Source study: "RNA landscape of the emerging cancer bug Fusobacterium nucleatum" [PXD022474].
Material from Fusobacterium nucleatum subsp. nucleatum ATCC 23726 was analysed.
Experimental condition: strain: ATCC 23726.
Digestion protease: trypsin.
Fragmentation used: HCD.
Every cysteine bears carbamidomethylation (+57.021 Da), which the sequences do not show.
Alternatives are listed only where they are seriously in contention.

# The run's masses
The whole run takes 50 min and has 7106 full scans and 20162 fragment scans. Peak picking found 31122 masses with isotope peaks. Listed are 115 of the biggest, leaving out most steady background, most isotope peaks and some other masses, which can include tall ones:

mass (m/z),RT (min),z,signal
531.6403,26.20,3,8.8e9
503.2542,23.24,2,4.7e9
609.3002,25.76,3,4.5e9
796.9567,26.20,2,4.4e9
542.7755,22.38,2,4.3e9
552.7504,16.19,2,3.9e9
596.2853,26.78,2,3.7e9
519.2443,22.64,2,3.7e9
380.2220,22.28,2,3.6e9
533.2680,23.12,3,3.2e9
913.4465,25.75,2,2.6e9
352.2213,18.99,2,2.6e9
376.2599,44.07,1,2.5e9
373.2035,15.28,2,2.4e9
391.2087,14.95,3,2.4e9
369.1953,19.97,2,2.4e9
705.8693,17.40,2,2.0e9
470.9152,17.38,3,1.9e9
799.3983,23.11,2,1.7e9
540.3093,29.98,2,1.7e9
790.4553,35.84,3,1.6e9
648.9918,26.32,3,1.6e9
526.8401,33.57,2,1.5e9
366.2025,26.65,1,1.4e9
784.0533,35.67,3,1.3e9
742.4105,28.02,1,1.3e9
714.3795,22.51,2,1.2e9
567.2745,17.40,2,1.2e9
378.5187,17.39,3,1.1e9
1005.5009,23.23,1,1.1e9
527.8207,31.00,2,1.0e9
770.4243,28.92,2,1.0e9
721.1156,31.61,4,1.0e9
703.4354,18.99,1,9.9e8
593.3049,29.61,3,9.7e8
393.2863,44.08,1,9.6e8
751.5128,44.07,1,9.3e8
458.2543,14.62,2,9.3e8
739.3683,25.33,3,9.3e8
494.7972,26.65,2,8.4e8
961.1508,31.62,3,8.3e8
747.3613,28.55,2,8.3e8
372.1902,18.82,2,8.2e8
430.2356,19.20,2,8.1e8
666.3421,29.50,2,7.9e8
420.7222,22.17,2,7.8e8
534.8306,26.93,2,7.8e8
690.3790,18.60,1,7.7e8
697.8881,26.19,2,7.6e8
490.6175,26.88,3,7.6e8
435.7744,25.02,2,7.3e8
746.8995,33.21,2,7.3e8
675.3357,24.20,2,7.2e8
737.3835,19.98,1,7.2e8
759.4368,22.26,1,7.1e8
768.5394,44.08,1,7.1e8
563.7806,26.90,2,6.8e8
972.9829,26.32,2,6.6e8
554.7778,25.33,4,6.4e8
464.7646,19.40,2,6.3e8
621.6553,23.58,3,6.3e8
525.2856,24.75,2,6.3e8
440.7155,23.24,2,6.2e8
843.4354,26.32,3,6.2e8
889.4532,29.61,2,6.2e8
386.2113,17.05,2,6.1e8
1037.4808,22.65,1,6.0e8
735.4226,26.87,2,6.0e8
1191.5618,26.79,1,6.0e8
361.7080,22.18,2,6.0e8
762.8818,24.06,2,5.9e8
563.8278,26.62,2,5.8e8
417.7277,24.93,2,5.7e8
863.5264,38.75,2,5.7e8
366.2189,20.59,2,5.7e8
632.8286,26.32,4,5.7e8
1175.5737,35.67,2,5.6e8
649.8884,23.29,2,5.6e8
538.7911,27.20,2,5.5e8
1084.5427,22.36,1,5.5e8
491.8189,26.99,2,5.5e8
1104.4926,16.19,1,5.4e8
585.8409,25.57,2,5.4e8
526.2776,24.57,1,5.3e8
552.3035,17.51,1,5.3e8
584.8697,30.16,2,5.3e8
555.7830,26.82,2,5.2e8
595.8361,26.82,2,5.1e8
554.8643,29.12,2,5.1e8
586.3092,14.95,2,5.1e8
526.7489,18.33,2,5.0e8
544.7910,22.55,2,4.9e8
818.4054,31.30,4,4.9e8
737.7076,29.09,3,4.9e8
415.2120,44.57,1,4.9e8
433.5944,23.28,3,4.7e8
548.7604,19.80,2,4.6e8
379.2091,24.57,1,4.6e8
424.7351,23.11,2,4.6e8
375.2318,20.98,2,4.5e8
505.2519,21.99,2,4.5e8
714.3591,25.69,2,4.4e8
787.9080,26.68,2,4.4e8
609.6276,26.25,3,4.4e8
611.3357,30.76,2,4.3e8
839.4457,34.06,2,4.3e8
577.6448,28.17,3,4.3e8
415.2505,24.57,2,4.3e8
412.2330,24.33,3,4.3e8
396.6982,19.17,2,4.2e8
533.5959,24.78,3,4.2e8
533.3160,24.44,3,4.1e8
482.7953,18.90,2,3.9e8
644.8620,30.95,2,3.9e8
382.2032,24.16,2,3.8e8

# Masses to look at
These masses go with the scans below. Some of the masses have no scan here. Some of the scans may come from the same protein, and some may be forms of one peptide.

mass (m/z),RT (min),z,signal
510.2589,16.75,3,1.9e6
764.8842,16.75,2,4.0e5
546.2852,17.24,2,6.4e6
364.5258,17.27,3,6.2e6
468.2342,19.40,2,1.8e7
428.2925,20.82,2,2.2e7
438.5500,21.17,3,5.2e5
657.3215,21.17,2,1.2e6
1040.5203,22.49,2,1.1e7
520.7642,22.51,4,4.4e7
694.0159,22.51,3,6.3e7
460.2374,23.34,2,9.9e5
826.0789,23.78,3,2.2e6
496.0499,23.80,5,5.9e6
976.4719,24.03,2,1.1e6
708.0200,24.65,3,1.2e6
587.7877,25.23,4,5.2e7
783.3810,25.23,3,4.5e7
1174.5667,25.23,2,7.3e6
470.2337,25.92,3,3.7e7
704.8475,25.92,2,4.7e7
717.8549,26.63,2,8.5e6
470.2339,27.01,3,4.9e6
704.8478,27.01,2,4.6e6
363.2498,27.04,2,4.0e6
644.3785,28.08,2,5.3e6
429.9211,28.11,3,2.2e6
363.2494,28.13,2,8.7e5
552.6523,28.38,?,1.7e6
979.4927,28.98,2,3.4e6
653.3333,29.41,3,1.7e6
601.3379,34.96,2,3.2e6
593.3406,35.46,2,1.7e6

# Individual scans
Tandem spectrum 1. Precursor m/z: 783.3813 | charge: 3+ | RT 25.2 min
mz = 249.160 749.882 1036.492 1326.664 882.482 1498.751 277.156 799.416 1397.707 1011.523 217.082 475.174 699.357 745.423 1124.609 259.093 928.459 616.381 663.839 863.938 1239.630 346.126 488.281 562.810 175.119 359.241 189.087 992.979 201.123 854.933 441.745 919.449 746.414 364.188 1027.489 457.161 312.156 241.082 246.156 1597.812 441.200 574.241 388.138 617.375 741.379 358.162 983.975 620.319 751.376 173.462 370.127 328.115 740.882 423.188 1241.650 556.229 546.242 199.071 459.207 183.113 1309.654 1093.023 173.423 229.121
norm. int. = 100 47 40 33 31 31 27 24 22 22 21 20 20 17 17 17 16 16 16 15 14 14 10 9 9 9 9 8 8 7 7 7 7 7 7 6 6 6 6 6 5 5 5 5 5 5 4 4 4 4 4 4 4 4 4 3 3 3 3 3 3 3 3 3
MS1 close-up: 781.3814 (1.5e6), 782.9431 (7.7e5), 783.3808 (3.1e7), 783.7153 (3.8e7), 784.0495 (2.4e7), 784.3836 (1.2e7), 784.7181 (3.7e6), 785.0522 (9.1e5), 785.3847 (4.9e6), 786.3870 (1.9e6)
Leading candidate: YLSEEEVTASDLEHEKEIAR (prob. 99%)
Matched peaks:
175.119,y1
246.156,y2
359.241,y3
488.281,y4
616.381,y5
745.423,y6
882.482,y7
441.745,y7 2+
1011.523,y8
1124.609,y9
562.810,y9 2+
1239.630,y10
620.319,y10 2+
1326.664,y11
663.839,y11 2+
1397.707,y12
699.357,y12 2+
1498.751,y13
749.882,y13 2+
1597.812,y14
799.416,y14 2+
863.938,y15 2+
928.459,y16 2+
992.979,y17 2+
1036.492,y18 2+
277.156,b2
364.188,b3
1309.654,y11-NH3
740.882,y13-H2O 2+
854.933,y15-H2O 2+
919.449,y16-H2O 2+
983.975,y17-H2O 2+
1027.489,y18-H2O 2+
249.160,a2
183.113,int(LS-H2O)
189.087,int(SE-CO)
199.071,int(SE-H2O)
201.123,int(LS)
217.082,int(SE)
229.121,int(EV)
241.082,int(EE-H2O)
259.093,int(EE)
328.115,int(SEE-H2O)
346.126,int(SEE)
358.162,int(EEV)
370.127,int(EEE-H2O)
388.138,int(EEE)
459.207,int(LSEE)
741.379,y13-H2O 2+ iso1

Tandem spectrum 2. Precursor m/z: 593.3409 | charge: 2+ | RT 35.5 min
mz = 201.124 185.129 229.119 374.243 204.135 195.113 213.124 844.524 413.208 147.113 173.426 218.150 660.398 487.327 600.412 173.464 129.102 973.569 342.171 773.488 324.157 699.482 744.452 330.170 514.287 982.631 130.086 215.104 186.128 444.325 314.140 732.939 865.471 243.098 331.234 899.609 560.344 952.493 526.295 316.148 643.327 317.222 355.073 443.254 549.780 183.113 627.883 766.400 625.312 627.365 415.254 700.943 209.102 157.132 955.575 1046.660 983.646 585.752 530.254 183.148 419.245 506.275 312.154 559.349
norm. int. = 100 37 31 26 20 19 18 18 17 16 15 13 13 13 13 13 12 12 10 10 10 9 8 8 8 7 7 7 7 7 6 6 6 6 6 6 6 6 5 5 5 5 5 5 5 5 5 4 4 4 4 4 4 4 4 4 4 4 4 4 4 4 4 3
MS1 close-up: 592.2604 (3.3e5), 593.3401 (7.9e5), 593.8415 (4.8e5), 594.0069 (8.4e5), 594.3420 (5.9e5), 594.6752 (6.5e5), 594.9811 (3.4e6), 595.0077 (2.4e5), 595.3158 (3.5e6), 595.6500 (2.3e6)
Leading candidate: [Delta:H(2)C(2)]-VSEALTDLIAK (prob. 85%)
Matched peaks:
147.113,y1
218.150,y2
331.234,y3
444.325,y4
559.349,y5
660.398,y6
773.488,y7
844.524,y8
973.569,y9
213.124,b2
342.171,b3
413.208,b4
526.295,b5
130.086,y1-NH3
201.124,y2-NH3
955.575,y9-H2O
195.113,b2-H2O
324.157,b3-H2O
185.129,a2
229.119,int(DL)
330.170,int(LTD)
443.254,int(LTDL)

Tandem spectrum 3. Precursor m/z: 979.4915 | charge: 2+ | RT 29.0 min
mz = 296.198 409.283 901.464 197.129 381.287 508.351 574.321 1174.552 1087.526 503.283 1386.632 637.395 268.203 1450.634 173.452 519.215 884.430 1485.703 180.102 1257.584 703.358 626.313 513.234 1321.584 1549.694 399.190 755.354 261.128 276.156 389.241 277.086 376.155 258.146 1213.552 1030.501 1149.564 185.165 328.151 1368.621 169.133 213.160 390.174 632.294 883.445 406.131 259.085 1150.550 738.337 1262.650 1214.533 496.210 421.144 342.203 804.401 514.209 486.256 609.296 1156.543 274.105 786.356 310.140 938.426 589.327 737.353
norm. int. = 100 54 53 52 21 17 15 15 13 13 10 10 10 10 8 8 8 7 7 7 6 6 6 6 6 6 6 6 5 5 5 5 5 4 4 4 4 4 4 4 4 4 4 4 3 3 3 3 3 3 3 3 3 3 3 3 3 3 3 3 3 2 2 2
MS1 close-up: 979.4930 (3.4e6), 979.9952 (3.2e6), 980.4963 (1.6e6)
Leading candidate: [Delta:H(2)C(2)]-LGVIVEM[Oxidation]SGEPTEANLEK (prob. 90%)
Matched peaks:
276.156,y2
389.241,y3
503.283,y4
574.321,y5
703.358,y6
804.401,y7
901.464,y8
1030.501,y9
1087.526,y10
1174.552,y11
1321.584,y12
1450.634,y13
1549.694,y14
197.129,b2
296.198,b3
409.283,b4
508.351,b5
637.395,b6
258.146,y2-H2O
486.256,y4-NH3
883.445,y8-H2O
884.430,y8-NH3
1156.543,y11-H2O
1386.632,y13-CH4SO
1485.703,y14-CH4SO
169.133,a2
268.203,a3
381.287,a4
185.165,int(VI-CO)
213.160,int(VI)
274.105,int(SGE)
277.086,int(EM[Oxidation])
310.140,int(EPT-H2O)
328.151,int(EPT)
342.203,int(IVE)
376.155,int(VEM[Oxidation])
399.190,int(PTEA)
513.234,int(PTEAN)
626.313,int(PTEANL)

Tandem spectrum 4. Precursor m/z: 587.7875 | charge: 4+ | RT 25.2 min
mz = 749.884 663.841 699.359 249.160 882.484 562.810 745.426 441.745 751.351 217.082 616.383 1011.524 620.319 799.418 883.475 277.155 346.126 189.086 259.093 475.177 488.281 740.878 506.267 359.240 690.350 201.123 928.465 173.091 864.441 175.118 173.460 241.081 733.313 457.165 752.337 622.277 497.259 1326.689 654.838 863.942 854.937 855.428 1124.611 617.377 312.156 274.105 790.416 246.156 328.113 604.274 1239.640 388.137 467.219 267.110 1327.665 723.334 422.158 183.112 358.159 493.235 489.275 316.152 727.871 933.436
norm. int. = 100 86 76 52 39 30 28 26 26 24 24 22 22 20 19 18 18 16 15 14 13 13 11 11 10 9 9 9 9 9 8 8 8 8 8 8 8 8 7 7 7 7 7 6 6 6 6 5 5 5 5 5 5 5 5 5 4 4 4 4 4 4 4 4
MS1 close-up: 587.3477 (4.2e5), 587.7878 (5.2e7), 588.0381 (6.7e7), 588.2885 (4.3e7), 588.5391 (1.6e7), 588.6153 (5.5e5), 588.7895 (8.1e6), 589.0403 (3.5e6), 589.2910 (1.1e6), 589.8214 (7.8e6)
The same neutral mass as scan 1, at another charge and at about the same time. Shared peaks include scan 1's y10 2+, y11, y11 2+, y12 2+, y13 2+, y14 2+, y15 2+ and y16 2+.
Leading candidate: YLSEEEVTASDLEHEKEIAR (prob. 99%)
Matched peaks:
175.118,y1
246.156,y2
359.240,y3
488.281,y4
616.383,y5
745.426,y6
882.484,y7
441.745,y7 2+
1011.524,y8
506.267,y8 2+
1124.611,y9
562.810,y9 2+
1239.640,y10
620.319,y10 2+
1326.689,y11
663.841,y11 2+
699.359,y12 2+
749.884,y13 2+
799.418,y14 2+
863.942,y15 2+
928.465,y16 2+
277.155,b2
493.235,b4
622.277,b5
497.259,y8-H2O 2+
654.838,y11-H2O 2+
690.350,y12-H2O 2+
740.878,y13-H2O 2+
790.416,y14-H2O 2+
854.937,y15-H2O 2+
855.428,y15-NH3 2+
604.274,b5-H2O
733.313,b6-H2O
933.436,b8-H2O
249.160,a2
183.112,int(LS-H2O)
189.086,int(SE-CO)
201.123,int(LS)
217.082,int(SE)
241.081,int(EE-H2O)
259.093,int(EE)
267.110,int(EH)
274.105,int(ASD)
316.152,int(SDL)
328.113,int(SEE-H2O)
346.126,int(SEE)
388.137,int(EEE)
864.441,y15 2+ iso1

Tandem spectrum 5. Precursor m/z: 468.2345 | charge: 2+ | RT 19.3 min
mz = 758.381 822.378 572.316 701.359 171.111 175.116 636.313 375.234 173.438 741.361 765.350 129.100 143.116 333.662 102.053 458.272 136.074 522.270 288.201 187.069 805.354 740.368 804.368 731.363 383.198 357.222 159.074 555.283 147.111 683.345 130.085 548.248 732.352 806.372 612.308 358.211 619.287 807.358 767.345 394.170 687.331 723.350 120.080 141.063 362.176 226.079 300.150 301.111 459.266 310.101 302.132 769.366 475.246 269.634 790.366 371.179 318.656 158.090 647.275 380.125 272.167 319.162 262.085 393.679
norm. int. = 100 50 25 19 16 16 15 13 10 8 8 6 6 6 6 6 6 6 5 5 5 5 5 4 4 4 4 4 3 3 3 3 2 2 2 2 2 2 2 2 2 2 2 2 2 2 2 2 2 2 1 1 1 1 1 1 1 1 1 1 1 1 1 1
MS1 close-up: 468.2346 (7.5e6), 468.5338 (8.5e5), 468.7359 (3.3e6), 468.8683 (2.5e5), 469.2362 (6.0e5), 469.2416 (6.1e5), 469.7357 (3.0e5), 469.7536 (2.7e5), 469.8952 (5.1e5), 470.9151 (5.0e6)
Leading candidate: IGENM[Oxidation]SLR (prob. 99%)
Matched peaks:
175.116,y1
288.201,y2
375.234,y3
522.270,y4
636.313,y5
318.656,y5 2+
765.350,y6
822.378,y7
171.111,b2
300.150,b3
158.090,y1-NH3
357.222,y3-H2O
358.211,y3-NH3
458.272,y4-CH4SO
619.287,y5-NH3
804.368,y7-H2O
805.354,y7-NH3
143.116,a2
301.111,int(GEN)
102.053,imm. E

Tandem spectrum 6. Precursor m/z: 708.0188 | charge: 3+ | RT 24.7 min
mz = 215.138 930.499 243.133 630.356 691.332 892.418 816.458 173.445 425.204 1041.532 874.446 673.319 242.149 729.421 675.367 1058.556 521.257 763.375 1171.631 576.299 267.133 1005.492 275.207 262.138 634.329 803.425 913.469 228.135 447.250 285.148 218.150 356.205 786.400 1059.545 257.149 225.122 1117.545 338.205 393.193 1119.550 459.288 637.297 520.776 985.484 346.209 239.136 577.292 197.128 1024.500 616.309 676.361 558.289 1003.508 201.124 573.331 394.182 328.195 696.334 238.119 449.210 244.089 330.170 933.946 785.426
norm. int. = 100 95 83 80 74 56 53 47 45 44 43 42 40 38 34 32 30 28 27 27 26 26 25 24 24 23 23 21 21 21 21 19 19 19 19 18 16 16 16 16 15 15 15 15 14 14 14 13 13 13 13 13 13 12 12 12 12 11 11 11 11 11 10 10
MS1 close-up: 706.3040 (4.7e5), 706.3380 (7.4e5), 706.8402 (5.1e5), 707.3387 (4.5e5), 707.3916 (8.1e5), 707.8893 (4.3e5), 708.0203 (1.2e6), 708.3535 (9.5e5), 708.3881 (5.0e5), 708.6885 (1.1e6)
Leading candidate: [Acetyl]-NVHQLEELNEAQVEGDKK (prob. 75%)
Matched peaks:
275.207,y2
447.250,y4
576.299,y5
675.367,y6
803.425,y7
1003.508,y9
1117.545,y10
577.292,y15 3+
393.193,b3
521.257,b4
634.329,b5
763.375,b6
892.418,b7
1005.492,b8
1119.550,b9
558.289,y5-H2O
785.426,y7-H2O
786.400,y7-NH3
985.484,y9-H2O
238.119,b2-H2O
616.309,b5-H2O
228.135,a2

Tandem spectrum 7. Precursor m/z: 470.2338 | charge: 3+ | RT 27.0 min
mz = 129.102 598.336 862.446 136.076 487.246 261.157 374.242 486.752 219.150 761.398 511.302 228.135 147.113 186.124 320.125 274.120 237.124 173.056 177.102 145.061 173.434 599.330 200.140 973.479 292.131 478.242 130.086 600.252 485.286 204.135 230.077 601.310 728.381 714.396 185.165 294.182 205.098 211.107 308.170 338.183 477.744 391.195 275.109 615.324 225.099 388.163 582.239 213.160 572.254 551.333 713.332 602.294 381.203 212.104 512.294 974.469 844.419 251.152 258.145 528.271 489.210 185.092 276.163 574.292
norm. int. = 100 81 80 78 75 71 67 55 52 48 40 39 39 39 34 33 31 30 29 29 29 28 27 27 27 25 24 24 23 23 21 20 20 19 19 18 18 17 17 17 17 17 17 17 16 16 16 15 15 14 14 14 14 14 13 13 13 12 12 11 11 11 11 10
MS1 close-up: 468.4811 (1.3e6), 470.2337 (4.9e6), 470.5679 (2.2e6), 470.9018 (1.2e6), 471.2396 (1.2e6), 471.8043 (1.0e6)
Leading candidate: DGFVQTYSHLGGK (prob. 99%)
Matched peaks:
147.113,y1
204.135,y2
261.157,y3
374.242,y4
511.302,y5
598.336,y6
761.398,y7
381.203,y7 2+
862.446,y8
173.056,b2
320.125,b3
129.102,y1-H2O
130.086,y1-NH3
186.124,y2-H2O
973.479,y9-NH3
486.752,y9-H2O 2+
487.246,y9-NH3 2+
145.061,a2
292.131,a3
177.102,int(GF-CO)
200.140,int(VQ-CO)
205.098,int(GF)
225.099,int(SH)
228.135,int(VQ)
251.152,int(HL)
338.183,int(SHL)
388.163,int(YSH)
489.210,int(TYSH)
136.076,imm. Y

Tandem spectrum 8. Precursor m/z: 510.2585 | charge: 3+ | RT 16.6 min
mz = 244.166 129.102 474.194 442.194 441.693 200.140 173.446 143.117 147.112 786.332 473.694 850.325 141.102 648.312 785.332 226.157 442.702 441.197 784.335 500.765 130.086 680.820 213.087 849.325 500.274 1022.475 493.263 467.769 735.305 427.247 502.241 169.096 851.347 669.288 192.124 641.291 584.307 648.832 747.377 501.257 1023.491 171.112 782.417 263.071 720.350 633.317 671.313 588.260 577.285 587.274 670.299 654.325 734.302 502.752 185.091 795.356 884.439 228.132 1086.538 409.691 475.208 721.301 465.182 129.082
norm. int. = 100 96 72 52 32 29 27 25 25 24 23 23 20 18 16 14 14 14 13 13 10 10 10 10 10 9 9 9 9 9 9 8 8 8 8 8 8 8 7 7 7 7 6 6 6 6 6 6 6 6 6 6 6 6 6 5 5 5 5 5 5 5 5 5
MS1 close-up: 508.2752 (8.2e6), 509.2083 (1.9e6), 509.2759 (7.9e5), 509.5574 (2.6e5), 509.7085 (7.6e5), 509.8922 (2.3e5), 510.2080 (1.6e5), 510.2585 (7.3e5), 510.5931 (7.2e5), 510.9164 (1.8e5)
Leading candidate: AKNIAM[Oxidation]HVAAM[Oxidation]DPK (prob. 90%)
Matched peaks:
147.112,y1
244.166,y2
648.312,y6
747.377,y7
884.439,y8
200.140,b2
782.417,b7
129.102,y1-H2O
130.086,y1-NH3
226.157,y2-H2O
584.307,y6-CH4SO
720.350,y13-H2O 2+
577.285,b11-NH3 2+

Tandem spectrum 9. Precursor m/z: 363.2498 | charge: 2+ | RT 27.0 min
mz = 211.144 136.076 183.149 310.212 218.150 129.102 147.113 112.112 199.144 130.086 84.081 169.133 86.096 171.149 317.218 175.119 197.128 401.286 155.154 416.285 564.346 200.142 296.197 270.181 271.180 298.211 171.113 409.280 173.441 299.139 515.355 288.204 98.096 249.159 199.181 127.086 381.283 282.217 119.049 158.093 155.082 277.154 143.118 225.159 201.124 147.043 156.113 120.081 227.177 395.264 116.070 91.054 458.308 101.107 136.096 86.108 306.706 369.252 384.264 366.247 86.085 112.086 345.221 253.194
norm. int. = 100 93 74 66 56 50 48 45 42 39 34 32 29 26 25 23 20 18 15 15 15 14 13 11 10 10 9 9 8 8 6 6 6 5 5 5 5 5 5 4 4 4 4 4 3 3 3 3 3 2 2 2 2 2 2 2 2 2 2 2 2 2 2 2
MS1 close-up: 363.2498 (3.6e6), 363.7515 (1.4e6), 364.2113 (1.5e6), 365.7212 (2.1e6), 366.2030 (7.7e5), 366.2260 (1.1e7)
Leading candidate: [Delta:H(2)C(2)]-LAVVVAK (prob. 90%)
Matched peaks:
147.113,y1
218.150,y2
317.218,y3
416.285,y4
515.355,y5
211.144,b2
310.212,b3
409.280,b4
129.102,y1-H2O
130.086,y1-NH3
201.124,y2-NH3
112.112,a1
183.149,a2
282.217,a3
381.283,a4
143.118,int(AV-CO)
171.113,int(AV)
171.149,int(VV-CO)
199.144,int(VV)
270.181,int(AVV)
298.211,int(VVV)
369.252,int(AVVV)
84.081,imm. K-NH3
86.096,imm. L/I
101.107,imm. K

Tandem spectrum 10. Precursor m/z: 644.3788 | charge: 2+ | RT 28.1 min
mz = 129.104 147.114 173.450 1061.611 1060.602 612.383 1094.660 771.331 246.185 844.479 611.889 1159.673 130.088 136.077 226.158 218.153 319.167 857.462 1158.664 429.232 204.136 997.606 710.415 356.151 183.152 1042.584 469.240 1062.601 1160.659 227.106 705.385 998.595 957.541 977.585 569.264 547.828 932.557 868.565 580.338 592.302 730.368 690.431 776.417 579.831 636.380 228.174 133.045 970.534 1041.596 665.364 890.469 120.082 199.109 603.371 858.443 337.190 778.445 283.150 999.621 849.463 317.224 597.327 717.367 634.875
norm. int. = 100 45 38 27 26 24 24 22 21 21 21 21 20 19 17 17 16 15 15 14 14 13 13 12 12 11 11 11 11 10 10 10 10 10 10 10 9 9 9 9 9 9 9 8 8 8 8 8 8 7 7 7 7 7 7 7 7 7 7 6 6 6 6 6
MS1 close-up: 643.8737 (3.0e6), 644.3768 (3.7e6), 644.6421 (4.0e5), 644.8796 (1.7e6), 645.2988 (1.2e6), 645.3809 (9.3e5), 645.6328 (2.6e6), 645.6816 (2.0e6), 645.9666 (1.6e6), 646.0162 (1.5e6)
Leading candidate: KPEELLM[Oxidation]LAVK with an M+1 precursor (prob. 90%)
Matched peaks:
147.114,y1
246.185,y2
317.224,y3
690.431,y6
932.557,y8
1061.611,y9
1158.664,y10
579.831,y10 2+
226.158,b2
597.327,b5
710.415,b6
857.462,b7
429.232,b7 2+
970.534,b8
1041.596,b9
129.104,y1-H2O
130.088,y1-NH3
228.174,y2-H2O
868.565,y8-CH4SO
997.606,y9-CH4SO
1094.660,y10-CH4SO
337.190,b3-H2O
977.585,b9-CH4SO
634.875,precursor-H2O 2+
356.151,int(PEE)
580.338,y10 2+ iso1
1159.673,y10 iso1

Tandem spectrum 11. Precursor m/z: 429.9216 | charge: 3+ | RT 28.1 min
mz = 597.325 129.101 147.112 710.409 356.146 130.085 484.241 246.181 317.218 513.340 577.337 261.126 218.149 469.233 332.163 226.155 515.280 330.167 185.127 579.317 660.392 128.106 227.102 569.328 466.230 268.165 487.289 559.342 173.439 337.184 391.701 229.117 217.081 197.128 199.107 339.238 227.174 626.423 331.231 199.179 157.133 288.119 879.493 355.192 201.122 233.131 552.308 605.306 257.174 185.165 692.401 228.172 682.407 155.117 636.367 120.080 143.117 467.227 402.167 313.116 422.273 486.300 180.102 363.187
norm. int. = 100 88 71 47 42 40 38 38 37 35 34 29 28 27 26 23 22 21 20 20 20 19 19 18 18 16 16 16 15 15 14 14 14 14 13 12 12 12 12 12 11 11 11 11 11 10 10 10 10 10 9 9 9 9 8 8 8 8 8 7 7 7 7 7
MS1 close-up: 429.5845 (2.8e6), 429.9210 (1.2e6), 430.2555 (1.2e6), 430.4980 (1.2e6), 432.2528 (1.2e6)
Compared with scan 2, this peptide measures about 102.08 Da heavier. The peaks in common include that scan's y1, y2, y3, y5 and y6. Moved by the same mass: scan 2's b4 to 515.280 (b5 here).
Leading candidate: KVSEALTDLIAK (prob. 98%)
Matched peaks:
147.112,y1
218.149,y2
331.231,y3
559.342,y5
660.392,y6
228.172,b2
515.280,b5
129.101,y1-H2O
130.085,y1-NH3
201.122,y2-NH3
487.289,a5
Probably co-isolated: KPEELLM[Oxidation]LAVK (3+, m/z 429.58): b2 226.155, y2 246.181, y3 317.218, b4 484.241, y5 577.337, b5 597.325, b6 710.409

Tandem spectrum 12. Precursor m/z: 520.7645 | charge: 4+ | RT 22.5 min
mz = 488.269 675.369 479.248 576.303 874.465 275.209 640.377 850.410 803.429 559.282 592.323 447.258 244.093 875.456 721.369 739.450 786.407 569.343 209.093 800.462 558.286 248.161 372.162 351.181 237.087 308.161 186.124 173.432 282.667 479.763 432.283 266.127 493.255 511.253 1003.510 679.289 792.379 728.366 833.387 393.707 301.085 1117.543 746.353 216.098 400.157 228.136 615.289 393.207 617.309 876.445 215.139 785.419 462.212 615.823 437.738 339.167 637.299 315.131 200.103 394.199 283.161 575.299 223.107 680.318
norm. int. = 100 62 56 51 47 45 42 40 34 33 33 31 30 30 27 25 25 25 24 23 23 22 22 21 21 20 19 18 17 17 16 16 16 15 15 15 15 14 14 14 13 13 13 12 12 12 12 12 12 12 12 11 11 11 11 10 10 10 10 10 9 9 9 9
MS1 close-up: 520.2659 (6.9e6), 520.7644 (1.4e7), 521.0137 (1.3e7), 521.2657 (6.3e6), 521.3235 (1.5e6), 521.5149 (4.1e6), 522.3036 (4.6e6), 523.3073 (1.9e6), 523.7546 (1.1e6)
Leading candidate: NVHQLEELNEAQVEGDKK (prob. 99%)
Matched peaks:
275.209,y2
447.258,y4
576.303,y5
675.369,y6
803.429,y7
874.465,y8
437.738,y8 2+
1003.510,y9
1117.543,y10
559.282,y10 2+
615.823,y11 2+
351.181,b3
592.323,b5
721.369,b6
850.410,b7
558.286,y5-H2O
785.419,y7-H2O
786.407,y7-NH3
393.707,y7-NH3 2+
493.255,y9-H2O 2+
462.212,b4-NH3
575.299,b5-NH3
833.387,b7-NH3
186.124,a2
200.103,int(AQ)
216.098,int(NE-CO)
228.136,int(LN)
244.093,int(NE)
266.127,int(HQ)
315.131,int(NEA)

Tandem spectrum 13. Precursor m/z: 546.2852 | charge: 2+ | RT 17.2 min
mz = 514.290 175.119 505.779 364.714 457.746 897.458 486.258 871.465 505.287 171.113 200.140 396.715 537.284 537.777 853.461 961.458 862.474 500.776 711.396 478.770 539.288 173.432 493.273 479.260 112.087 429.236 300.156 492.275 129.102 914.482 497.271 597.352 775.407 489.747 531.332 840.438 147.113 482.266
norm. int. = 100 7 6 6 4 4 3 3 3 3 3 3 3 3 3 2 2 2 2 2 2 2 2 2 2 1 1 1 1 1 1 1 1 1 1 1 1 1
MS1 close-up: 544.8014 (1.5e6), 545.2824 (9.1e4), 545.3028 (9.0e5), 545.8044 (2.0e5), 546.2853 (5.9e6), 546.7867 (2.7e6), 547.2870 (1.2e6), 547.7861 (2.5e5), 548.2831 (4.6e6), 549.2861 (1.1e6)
Relative to scan 5, the neutral mass is about 156.10 Da heavier. Shared peaks include that scan's b2, b3 and y1. Shifted by that mass, divided by the ion's charge: scan 5's y3 to 531.332 (y4 here), y5 2+ to 396.715 (y6 2+ here).
Leading candidate: IGENM[Oxidation]SLRR (prob. 90%)
Matched peaks:
175.119,y1
531.332,y4
396.715,y6 2+
489.747,y8 2+
171.113,b2
300.156,b3
364.714,y6-CH4SO 2+
914.482,y8-CH4SO
961.458,y8-NH3
457.746,y8-CH4SO 2+
853.461,b8-CH4SO
514.290,precursor-CH4SO 2+
537.284,precursor-H2O 2+
537.777,precursor-NH3 2+
112.087,imm. R-NH3

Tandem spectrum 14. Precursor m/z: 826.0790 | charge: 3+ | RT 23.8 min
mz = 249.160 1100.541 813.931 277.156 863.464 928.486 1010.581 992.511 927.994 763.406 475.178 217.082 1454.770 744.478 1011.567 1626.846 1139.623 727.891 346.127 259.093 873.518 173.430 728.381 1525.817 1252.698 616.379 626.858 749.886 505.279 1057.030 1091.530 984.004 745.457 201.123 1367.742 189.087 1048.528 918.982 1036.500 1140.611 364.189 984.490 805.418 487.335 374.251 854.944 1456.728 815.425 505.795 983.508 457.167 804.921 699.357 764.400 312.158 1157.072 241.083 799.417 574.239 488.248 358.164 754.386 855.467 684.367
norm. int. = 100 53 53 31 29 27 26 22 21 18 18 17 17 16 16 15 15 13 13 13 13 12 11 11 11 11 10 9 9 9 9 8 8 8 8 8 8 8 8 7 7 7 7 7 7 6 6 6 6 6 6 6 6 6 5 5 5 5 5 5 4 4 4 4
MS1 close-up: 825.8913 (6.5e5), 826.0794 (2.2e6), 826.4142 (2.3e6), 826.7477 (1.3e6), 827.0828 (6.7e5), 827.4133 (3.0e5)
Against scan 1, this peptide measures about 128.09 Da heavier. The peaks in common include scan 1's b2 and b3. Moved by the same mass: that scan's y2 to 374.251 (y3 here), y3 to 487.335 (y4 here), y4 to 616.379 (y5 here), y5 to 744.478 (y6 here), y6 to 873.518 (y7 here).
Leading candidate: YLSEEEVTASDLEHEKEIARK (prob. 99%)
Matched peaks:
374.251,y3
487.335,y4
616.379,y5
744.478,y6
873.518,y7
1010.581,y8
505.795,y8 2+
1139.623,y9
1252.698,y10
626.858,y10 2+
1367.742,y11
684.367,y11 2+
1454.770,y12
727.891,y12 2+
1525.817,y13
763.406,y13 2+
1626.846,y14
813.931,y14 2+
863.464,y15 2+
927.994,y16 2+
992.511,y17 2+
1057.030,y18 2+
1100.541,y19 2+
1157.072,y20 2+
277.156,b2
364.189,b3
754.386,y13-H2O 2+
804.921,y14-H2O 2+
805.418,y14-NH3 2+
854.944,y15-NH3 2+
918.982,y16-H2O 2+
983.508,y17-H2O 2+
984.004,y17-NH3 2+
1048.528,y18-NH3 2+
1091.530,y19-H2O 2+
249.160,a2
189.087,int(SE-CO)
201.123,int(LS)
217.082,int(SE)
241.083,int(EE-H2O)
259.093,int(EE)
346.127,int(SEE)
358.164,int(EEV)

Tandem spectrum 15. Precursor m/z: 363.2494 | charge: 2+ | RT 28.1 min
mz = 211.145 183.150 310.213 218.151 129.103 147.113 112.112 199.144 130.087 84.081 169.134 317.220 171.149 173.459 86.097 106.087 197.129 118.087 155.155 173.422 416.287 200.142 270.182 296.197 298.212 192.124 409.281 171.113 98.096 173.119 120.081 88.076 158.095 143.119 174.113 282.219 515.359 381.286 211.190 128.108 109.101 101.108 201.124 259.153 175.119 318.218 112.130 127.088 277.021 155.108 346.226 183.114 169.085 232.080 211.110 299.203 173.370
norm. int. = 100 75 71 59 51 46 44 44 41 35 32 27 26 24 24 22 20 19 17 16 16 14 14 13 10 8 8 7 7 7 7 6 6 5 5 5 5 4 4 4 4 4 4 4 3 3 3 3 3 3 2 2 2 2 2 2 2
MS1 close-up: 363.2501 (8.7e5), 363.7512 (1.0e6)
Same precursor as scan 9. The peaks in common include scan 9's b2, b3, b4, y1, y2, y3, y4 and y5.
Leading candidate: [Delta:H(2)C(2)]-LAVVVAK (prob. 90%)
Matched peaks:
147.113,y1
218.151,y2
317.220,y3
416.287,y4
515.359,y5
211.145,b2
310.213,b3
409.281,b4
129.103,y1-H2O
130.087,y1-NH3
201.124,y2-NH3
112.112,a1
183.150,a2
282.219,a3
381.286,a4
143.119,int(AV-CO)
171.113,int(AV)
171.149,int(VV-CO)
199.144,int(VV)
270.182,int(AVV)
298.212,int(VVV)
84.081,imm. K-NH3
86.097,imm. L/I
101.108,imm. K

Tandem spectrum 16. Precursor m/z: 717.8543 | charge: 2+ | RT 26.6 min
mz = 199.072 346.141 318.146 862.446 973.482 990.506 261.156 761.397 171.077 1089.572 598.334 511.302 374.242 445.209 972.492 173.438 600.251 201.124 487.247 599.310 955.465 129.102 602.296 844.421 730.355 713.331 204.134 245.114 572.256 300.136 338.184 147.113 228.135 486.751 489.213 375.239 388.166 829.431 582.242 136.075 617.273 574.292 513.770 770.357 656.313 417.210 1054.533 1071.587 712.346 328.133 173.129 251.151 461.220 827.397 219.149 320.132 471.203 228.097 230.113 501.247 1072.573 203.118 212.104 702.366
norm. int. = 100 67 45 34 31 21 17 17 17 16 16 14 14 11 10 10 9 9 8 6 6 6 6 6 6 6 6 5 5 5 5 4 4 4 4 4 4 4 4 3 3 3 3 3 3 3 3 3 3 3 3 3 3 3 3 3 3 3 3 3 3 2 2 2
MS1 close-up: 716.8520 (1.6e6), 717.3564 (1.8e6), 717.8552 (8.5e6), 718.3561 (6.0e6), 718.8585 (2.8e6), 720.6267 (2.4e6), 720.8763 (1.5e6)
Against scan 7, the neutral mass is about 26.01 Da heavier. Recurring here: that scan's y1, y2, y3, y4, y5, y6, y7 and y8. Moved by the same mass: that scan's b2 to 199.072, b3 to 346.141.
Leading candidate: [Delta:H(2)C(2)]-DGFVQTYSHLGGK (prob. 90%)
Matched peaks:
147.113,y1
204.134,y2
261.156,y3
374.242,y4
511.302,y5
598.334,y6
761.397,y7
862.446,y8
990.506,y9
1089.572,y10
199.072,b2
346.141,b3
445.209,b4
129.102,y1-H2O
972.492,y9-H2O
973.482,y9-NH3
486.751,y9-H2O 2+
487.247,y9-NH3 2+
328.133,b3-H2O
656.313,b6-H2O
171.077,a2
318.146,a3
212.104,int(QT-H2O)
228.135,int(VQ)
230.113,int(QT)
251.151,int(HL)
338.184,int(SHL)
388.166,int(YSH)
489.213,int(TYSH)
501.247,int(YSHL)
136.075,imm. Y

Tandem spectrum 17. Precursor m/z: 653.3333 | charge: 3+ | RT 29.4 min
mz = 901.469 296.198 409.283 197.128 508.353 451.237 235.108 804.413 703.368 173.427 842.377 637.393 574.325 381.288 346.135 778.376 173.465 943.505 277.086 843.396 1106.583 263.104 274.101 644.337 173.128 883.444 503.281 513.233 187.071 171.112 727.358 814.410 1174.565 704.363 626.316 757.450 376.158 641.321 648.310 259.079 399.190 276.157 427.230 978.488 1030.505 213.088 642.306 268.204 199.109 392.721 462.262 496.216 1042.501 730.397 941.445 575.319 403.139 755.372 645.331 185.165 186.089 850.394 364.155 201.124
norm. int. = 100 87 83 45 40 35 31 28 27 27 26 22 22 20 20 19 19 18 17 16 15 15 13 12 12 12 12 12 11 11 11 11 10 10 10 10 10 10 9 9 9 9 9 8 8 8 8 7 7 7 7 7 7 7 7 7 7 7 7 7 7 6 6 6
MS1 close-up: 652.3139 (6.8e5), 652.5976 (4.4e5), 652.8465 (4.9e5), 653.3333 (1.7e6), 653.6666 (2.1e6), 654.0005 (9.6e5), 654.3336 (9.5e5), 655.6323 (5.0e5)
The same neutral mass as scan 3, at another charge and at about the same time. Recurring here: scan 3's y2, y4, y5, y6, y7, y8, y9 and y11.
Leading candidate: [Delta:H(2)C(2)]-LGVIVEM[Oxidation]SGEPTEANLEK (prob. 90%)
Matched peaks:
276.157,y2
503.281,y4
574.325,y5
703.368,y6
804.413,y7
901.469,y8
451.237,y8 2+
1030.505,y9
1174.565,y11
197.128,b2
296.198,b3
409.283,b4
508.353,b5
637.393,b6
883.444,y8-H2O
268.204,a3
381.288,a4
171.112,int(PT-CO)
186.089,int(AN)
187.071,int(GE)
199.109,int(PT)
277.086,int(EM[Oxidation])
376.158,int(VEM[Oxidation])
399.190,int(PTEA)
513.233,int(PTEAN)
626.316,int(PTEANL)

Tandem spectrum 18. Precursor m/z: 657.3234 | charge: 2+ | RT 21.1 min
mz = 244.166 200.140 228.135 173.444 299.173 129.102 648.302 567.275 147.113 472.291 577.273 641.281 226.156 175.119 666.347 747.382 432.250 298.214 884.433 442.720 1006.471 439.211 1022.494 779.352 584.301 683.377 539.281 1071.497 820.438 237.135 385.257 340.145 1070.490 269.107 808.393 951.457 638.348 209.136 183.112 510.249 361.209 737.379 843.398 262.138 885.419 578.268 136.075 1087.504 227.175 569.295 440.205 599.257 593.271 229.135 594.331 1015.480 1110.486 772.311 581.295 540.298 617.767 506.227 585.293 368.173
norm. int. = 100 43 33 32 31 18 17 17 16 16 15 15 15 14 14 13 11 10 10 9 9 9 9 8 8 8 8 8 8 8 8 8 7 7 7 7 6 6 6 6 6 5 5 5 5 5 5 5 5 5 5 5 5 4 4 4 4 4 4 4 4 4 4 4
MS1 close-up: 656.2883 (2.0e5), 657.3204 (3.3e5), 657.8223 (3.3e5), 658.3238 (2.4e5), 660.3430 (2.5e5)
Relative to scan 8, the neutral mass is about 215.12 Da lighter. Recurring here: scan 8's y1, y2, y6, y7 and y8.
Leading candidate: NIAMHVAAM[Oxidation]DPK (prob. 99%)
Matched peaks:
147.113,y1
244.166,y2
506.227,y4
577.273,y5
648.302,y6
747.382,y7
884.433,y8
442.720,y8 2+
1015.480,y9
228.135,b2
299.173,b3
567.275,b5
666.347,b6
737.379,b7
1070.490,b10
129.102,y1-H2O
226.156,y2-H2O
683.377,y7-CH4SO
820.438,y8-CH4SO
200.140,a2
539.281,a5
638.348,a6
237.135,int(HV)
269.107,int(MH)
340.145,int(AMH)
439.211,int(AMHV)
1071.497,b10 iso1

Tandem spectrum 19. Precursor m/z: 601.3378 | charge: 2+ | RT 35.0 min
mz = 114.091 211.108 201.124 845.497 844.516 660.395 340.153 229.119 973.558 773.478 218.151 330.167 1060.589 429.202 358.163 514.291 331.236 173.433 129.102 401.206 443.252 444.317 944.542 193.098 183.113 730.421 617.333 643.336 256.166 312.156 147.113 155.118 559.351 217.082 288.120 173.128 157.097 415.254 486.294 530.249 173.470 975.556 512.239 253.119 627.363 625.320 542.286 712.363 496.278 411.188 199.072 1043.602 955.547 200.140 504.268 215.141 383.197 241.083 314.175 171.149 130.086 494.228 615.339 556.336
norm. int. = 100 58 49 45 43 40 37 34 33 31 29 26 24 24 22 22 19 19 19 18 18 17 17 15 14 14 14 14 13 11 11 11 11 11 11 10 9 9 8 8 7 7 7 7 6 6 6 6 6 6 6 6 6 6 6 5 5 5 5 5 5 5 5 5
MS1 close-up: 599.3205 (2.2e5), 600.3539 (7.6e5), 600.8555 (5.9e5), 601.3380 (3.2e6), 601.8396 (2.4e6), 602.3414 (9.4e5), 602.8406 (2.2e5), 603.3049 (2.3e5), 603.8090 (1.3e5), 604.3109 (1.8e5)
Against scan 2, this peptide measures about 15.99 Da heavier. Shared peaks include that scan's y2, y3, y4, y5, y6, y7, y8 and y9. Moved by the same mass: scan 2's b2 to 229.119, b3 to 358.163, b4 to 429.202, b5 to 542.286.
Leading candidate: [Acetyl]-VSEALTDLIAK (prob. 85%)
Matched peaks:
147.113,y1
218.151,y2
331.236,y3
444.317,y4
559.351,y5
660.395,y6
773.478,y7
844.516,y8
973.558,y9
1060.589,y10
229.119,b2
358.163,b3
429.202,b4
542.286,b5
643.336,b6
129.102,y1-H2O
130.086,y1-NH3
200.140,y2-H2O
955.547,y9-H2O
211.108,b2-H2O
340.153,b3-H2O
411.188,b4-H2O
625.320,b6-H2O
114.091,a1
201.124,a2
330.167,a3
401.206,a4
514.291,a5
615.339,a6
199.072,int(SE-H2O)
215.141,int(LT)
217.082,int(SE)
288.120,int(SEA)
314.175,int(EAL)
443.252,int(LTDL)

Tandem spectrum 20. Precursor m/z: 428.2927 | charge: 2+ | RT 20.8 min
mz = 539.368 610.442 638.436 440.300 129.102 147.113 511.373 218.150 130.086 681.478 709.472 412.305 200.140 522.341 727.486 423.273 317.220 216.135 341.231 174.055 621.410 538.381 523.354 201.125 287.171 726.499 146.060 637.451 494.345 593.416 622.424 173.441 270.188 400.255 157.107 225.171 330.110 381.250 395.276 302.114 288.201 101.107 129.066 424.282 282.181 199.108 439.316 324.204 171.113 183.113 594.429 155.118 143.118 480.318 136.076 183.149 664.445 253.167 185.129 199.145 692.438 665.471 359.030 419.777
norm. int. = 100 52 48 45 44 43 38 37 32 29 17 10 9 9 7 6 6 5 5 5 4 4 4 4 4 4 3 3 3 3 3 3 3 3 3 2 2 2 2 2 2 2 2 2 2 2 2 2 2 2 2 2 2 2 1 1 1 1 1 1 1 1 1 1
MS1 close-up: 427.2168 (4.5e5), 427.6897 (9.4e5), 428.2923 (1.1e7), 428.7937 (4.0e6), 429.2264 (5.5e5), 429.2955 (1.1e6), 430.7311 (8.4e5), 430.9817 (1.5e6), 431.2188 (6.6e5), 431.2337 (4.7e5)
Relative to scan 9, the neutral mass is about 130.09 Da heavier. The peaks in common include scan 9's y1, y2 and y3. Shifted by that mass: scan 9's b2 to 341.231 (b3 here), b3 to 440.300 (b4 here), b4 to 539.368 (b5 here).
Leading candidate: RLAVVVAK (prob. 99%)
Matched peaks:
147.113,y1
218.150,y2
317.220,y3
341.231,b3
440.300,b4
539.368,b5
638.436,b6
709.472,b7
129.102,y1-H2O
130.086,y1-NH3
200.140,y2-H2O
201.125,y2-NH3
253.167,b2-NH3
324.204,b3-NH3
423.273,b4-NH3
522.341,b5-NH3
621.410,b6-NH3
692.438,b7-NH3
412.305,a4
511.373,a5
610.442,a6
681.478,a7
419.777,precursor-NH3 2+
143.118,int(AV-CO)
171.113,int(AV)
185.129,int(LA)
199.145,int(VV)
101.107,imm. K

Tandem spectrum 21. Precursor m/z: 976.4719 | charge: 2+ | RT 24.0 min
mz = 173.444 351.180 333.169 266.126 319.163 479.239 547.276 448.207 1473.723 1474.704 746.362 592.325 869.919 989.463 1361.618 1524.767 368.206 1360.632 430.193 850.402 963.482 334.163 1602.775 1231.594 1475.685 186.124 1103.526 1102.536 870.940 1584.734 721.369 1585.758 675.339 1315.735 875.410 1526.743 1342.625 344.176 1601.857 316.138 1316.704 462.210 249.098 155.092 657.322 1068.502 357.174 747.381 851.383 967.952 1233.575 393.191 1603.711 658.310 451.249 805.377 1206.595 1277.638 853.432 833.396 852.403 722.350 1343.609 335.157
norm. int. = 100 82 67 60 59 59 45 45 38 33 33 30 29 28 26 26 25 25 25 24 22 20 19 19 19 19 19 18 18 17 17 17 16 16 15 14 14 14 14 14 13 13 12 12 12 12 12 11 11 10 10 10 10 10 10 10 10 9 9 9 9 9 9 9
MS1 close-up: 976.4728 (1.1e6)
Against scan 12, this peptide measures about 128.10 Da lighter. Shared peaks include that scan's b3, b5, b6 and b7. Moved by the same mass: that scan's y4 to 319.163 (y3 here), y5 to 448.207 (y4 here), y6 to 547.276 (y5 here), y7 to 675.339 (y6 here), y8 to 746.362 (y7 here).
Leading candidate: NVHQLEELNEAQVEGDK (prob. 99%)
Matched peaks:
319.163,y3
448.207,y4
547.276,y5
675.339,y6
746.362,y7
875.410,y8
989.463,y9
1102.536,y10
1231.594,y11
1360.632,y12
1473.723,y13
869.919,y15 2+
351.180,b3
479.239,b4
592.325,b5
721.369,b6
850.402,b7
963.482,b8
1206.595,b10
1277.638,b11
430.193,y4-H2O
657.322,y6-H2O
658.310,y6-NH3
1342.625,y12-H2O
1343.609,y12-NH3
1584.734,y14-NH3
333.169,b3-H2O
462.210,b4-NH3
833.396,b7-NH3
186.124,a2
967.952,precursor-NH3 2+
266.126,int(HQ)

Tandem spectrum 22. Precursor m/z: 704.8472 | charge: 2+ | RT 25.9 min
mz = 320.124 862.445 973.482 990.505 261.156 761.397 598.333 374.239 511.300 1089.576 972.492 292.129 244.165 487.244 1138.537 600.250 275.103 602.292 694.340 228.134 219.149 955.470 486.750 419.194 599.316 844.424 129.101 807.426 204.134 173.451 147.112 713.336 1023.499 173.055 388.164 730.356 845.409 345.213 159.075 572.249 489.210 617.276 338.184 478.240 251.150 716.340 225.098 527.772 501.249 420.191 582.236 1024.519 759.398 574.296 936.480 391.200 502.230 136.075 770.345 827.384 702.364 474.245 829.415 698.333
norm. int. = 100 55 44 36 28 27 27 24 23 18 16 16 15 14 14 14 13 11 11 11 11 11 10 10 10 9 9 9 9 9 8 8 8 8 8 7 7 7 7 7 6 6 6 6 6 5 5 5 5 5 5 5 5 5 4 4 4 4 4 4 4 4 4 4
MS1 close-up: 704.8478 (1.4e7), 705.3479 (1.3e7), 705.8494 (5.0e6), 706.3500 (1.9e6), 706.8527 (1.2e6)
Same neutral mass as scan 7, at another charge. Shared peaks include scan 7's y1, y2, y3, y4, y5, y6, y7 and y8.
Leading candidate: DGFVQTYSHLGGK (prob. 99%)
Matched peaks:
147.112,y1
204.134,y2
261.156,y3
374.239,y4
511.300,y5
598.333,y6
761.397,y7
862.445,y8
990.505,y9
1089.576,y10
173.055,b2
320.124,b3
419.194,b4
129.101,y1-H2O
844.424,y8-H2O
845.409,y8-NH3
972.492,y9-H2O
973.482,y9-NH3
486.750,y9-H2O 2+
487.244,y9-NH3 2+
292.129,a3
391.200,a4
225.098,int(SH)
228.134,int(VQ)
251.150,int(HL)
338.184,int(SHL)
388.164,int(YSH)
489.210,int(TYSH)
501.249,int(YSHL)
136.075,imm. Y

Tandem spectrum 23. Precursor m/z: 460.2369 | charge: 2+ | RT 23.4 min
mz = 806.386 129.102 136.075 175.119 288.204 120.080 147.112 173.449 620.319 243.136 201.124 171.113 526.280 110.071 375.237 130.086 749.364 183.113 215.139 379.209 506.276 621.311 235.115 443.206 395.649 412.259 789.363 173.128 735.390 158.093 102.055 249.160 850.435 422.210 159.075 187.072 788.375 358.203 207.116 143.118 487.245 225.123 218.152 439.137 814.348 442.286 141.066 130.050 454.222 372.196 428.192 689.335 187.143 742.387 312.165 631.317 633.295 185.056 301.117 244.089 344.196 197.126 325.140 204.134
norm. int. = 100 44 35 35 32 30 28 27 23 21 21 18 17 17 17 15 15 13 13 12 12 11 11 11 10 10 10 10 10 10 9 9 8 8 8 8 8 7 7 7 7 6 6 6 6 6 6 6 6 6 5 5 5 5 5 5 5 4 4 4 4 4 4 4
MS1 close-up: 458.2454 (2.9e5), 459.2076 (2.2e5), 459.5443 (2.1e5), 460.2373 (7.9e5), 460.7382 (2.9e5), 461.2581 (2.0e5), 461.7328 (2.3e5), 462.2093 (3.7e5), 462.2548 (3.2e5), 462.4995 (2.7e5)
Relative to scan 5, the neutral mass is about 16.00 Da lighter. Recurring here: that scan's b2, y1, y2 and y3. Shifted by that mass: scan 5's y4 to 506.276, y5 to 620.319, y6 to 749.364, y7 to 806.386.
Leading candidate: IGENMSLR (prob. 99%)
Matched peaks:
175.119,y1
288.204,y2
375.237,y3
506.276,y4
620.319,y5
749.364,y6
806.386,y7
171.113,b2
158.093,y1-NH3
788.375,y7-H2O
789.363,y7-NH3
143.118,a2
301.117,int(GEN)
102.055,imm. E

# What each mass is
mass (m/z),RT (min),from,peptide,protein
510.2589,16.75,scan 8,AKNIAM[Oxidation]HVAAM[Oxidation]DPK,tsf
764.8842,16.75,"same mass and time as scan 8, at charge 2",AKNIAM[Oxidation]HVAAM[Oxidation]DPK,tsf
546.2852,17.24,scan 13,IGENM[Oxidation]SLRR,tsf
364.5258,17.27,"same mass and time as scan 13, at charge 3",IGENM[Oxidation]SLRR,tsf
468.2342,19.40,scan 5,IGENM[Oxidation]SLR,tsf
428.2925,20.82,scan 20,RLAVVVAK,tsf
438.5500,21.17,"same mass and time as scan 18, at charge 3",NIAMHVAAM[Oxidation]DPK,tsf
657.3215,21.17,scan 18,NIAMHVAAM[Oxidation]DPK,tsf
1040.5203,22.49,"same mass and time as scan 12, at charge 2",NVHQLEELNEAQVEGDKK,tsf
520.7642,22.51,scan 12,NVHQLEELNEAQVEGDKK,tsf
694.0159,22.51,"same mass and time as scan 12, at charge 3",NVHQLEELNEAQVEGDKK,tsf
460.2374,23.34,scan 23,IGENMSLR,tsf
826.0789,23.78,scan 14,YLSEEEVTASDLEHEKEIARK,tsf
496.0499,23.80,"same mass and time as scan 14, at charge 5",YLSEEEVTASDLEHEKEIARK,tsf
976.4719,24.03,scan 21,NVHQLEELNEAQVEGDK,tsf
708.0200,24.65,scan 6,[Acetyl]-NVHQLEELNEAQVEGDKK (uncertain),"tsf, if the peptide is right"
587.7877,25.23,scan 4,YLSEEEVTASDLEHEKEIAR,tsf
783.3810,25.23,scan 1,YLSEEEVTASDLEHEKEIAR,tsf
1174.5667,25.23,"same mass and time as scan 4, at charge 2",YLSEEEVTASDLEHEKEIAR,tsf
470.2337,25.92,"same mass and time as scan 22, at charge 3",DGFVQTYSHLGGK,tsf
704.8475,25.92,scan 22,DGFVQTYSHLGGK,tsf
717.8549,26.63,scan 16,[Delta:H(2)C(2)]-DGFVQTYSHLGGK,tsf
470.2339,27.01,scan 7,DGFVQTYSHLGGK,tsf
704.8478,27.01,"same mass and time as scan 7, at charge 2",DGFVQTYSHLGGK,tsf
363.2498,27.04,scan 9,[Delta:H(2)C(2)]-LAVVVAK,tsf
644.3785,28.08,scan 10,KPEELLM[Oxidation]LAVK with an M+1 precursor,rplM
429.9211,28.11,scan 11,KVSEALTDLIAK,tsf
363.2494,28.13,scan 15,[Delta:H(2)C(2)]-LAVVVAK,tsf
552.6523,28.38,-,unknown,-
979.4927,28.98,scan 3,[Delta:H(2)C(2)]-LGVIVEM[Oxidation]SGEPTEANLEK,tsf
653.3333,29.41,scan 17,[Delta:H(2)C(2)]-LGVIVEM[Oxidation]SGEPTEANLEK,tsf
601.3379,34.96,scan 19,[Acetyl]-VSEALTDLIAK,tsf
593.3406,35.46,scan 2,[Delta:H(2)C(2)]-VSEALTDLIAK,tsf

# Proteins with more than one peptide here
- Scans 1, 2, 3, 4, 5, 7, 8, 9, 11, 12, 13, 14, 15, 16, 17, 18, 19, 20, 21, 22 and 23: 14 peptides of Elongation factor Ts (tsf, Q8R600). These scans cover residues 106-216 of its 297 residues. Scan 6 may belong here too.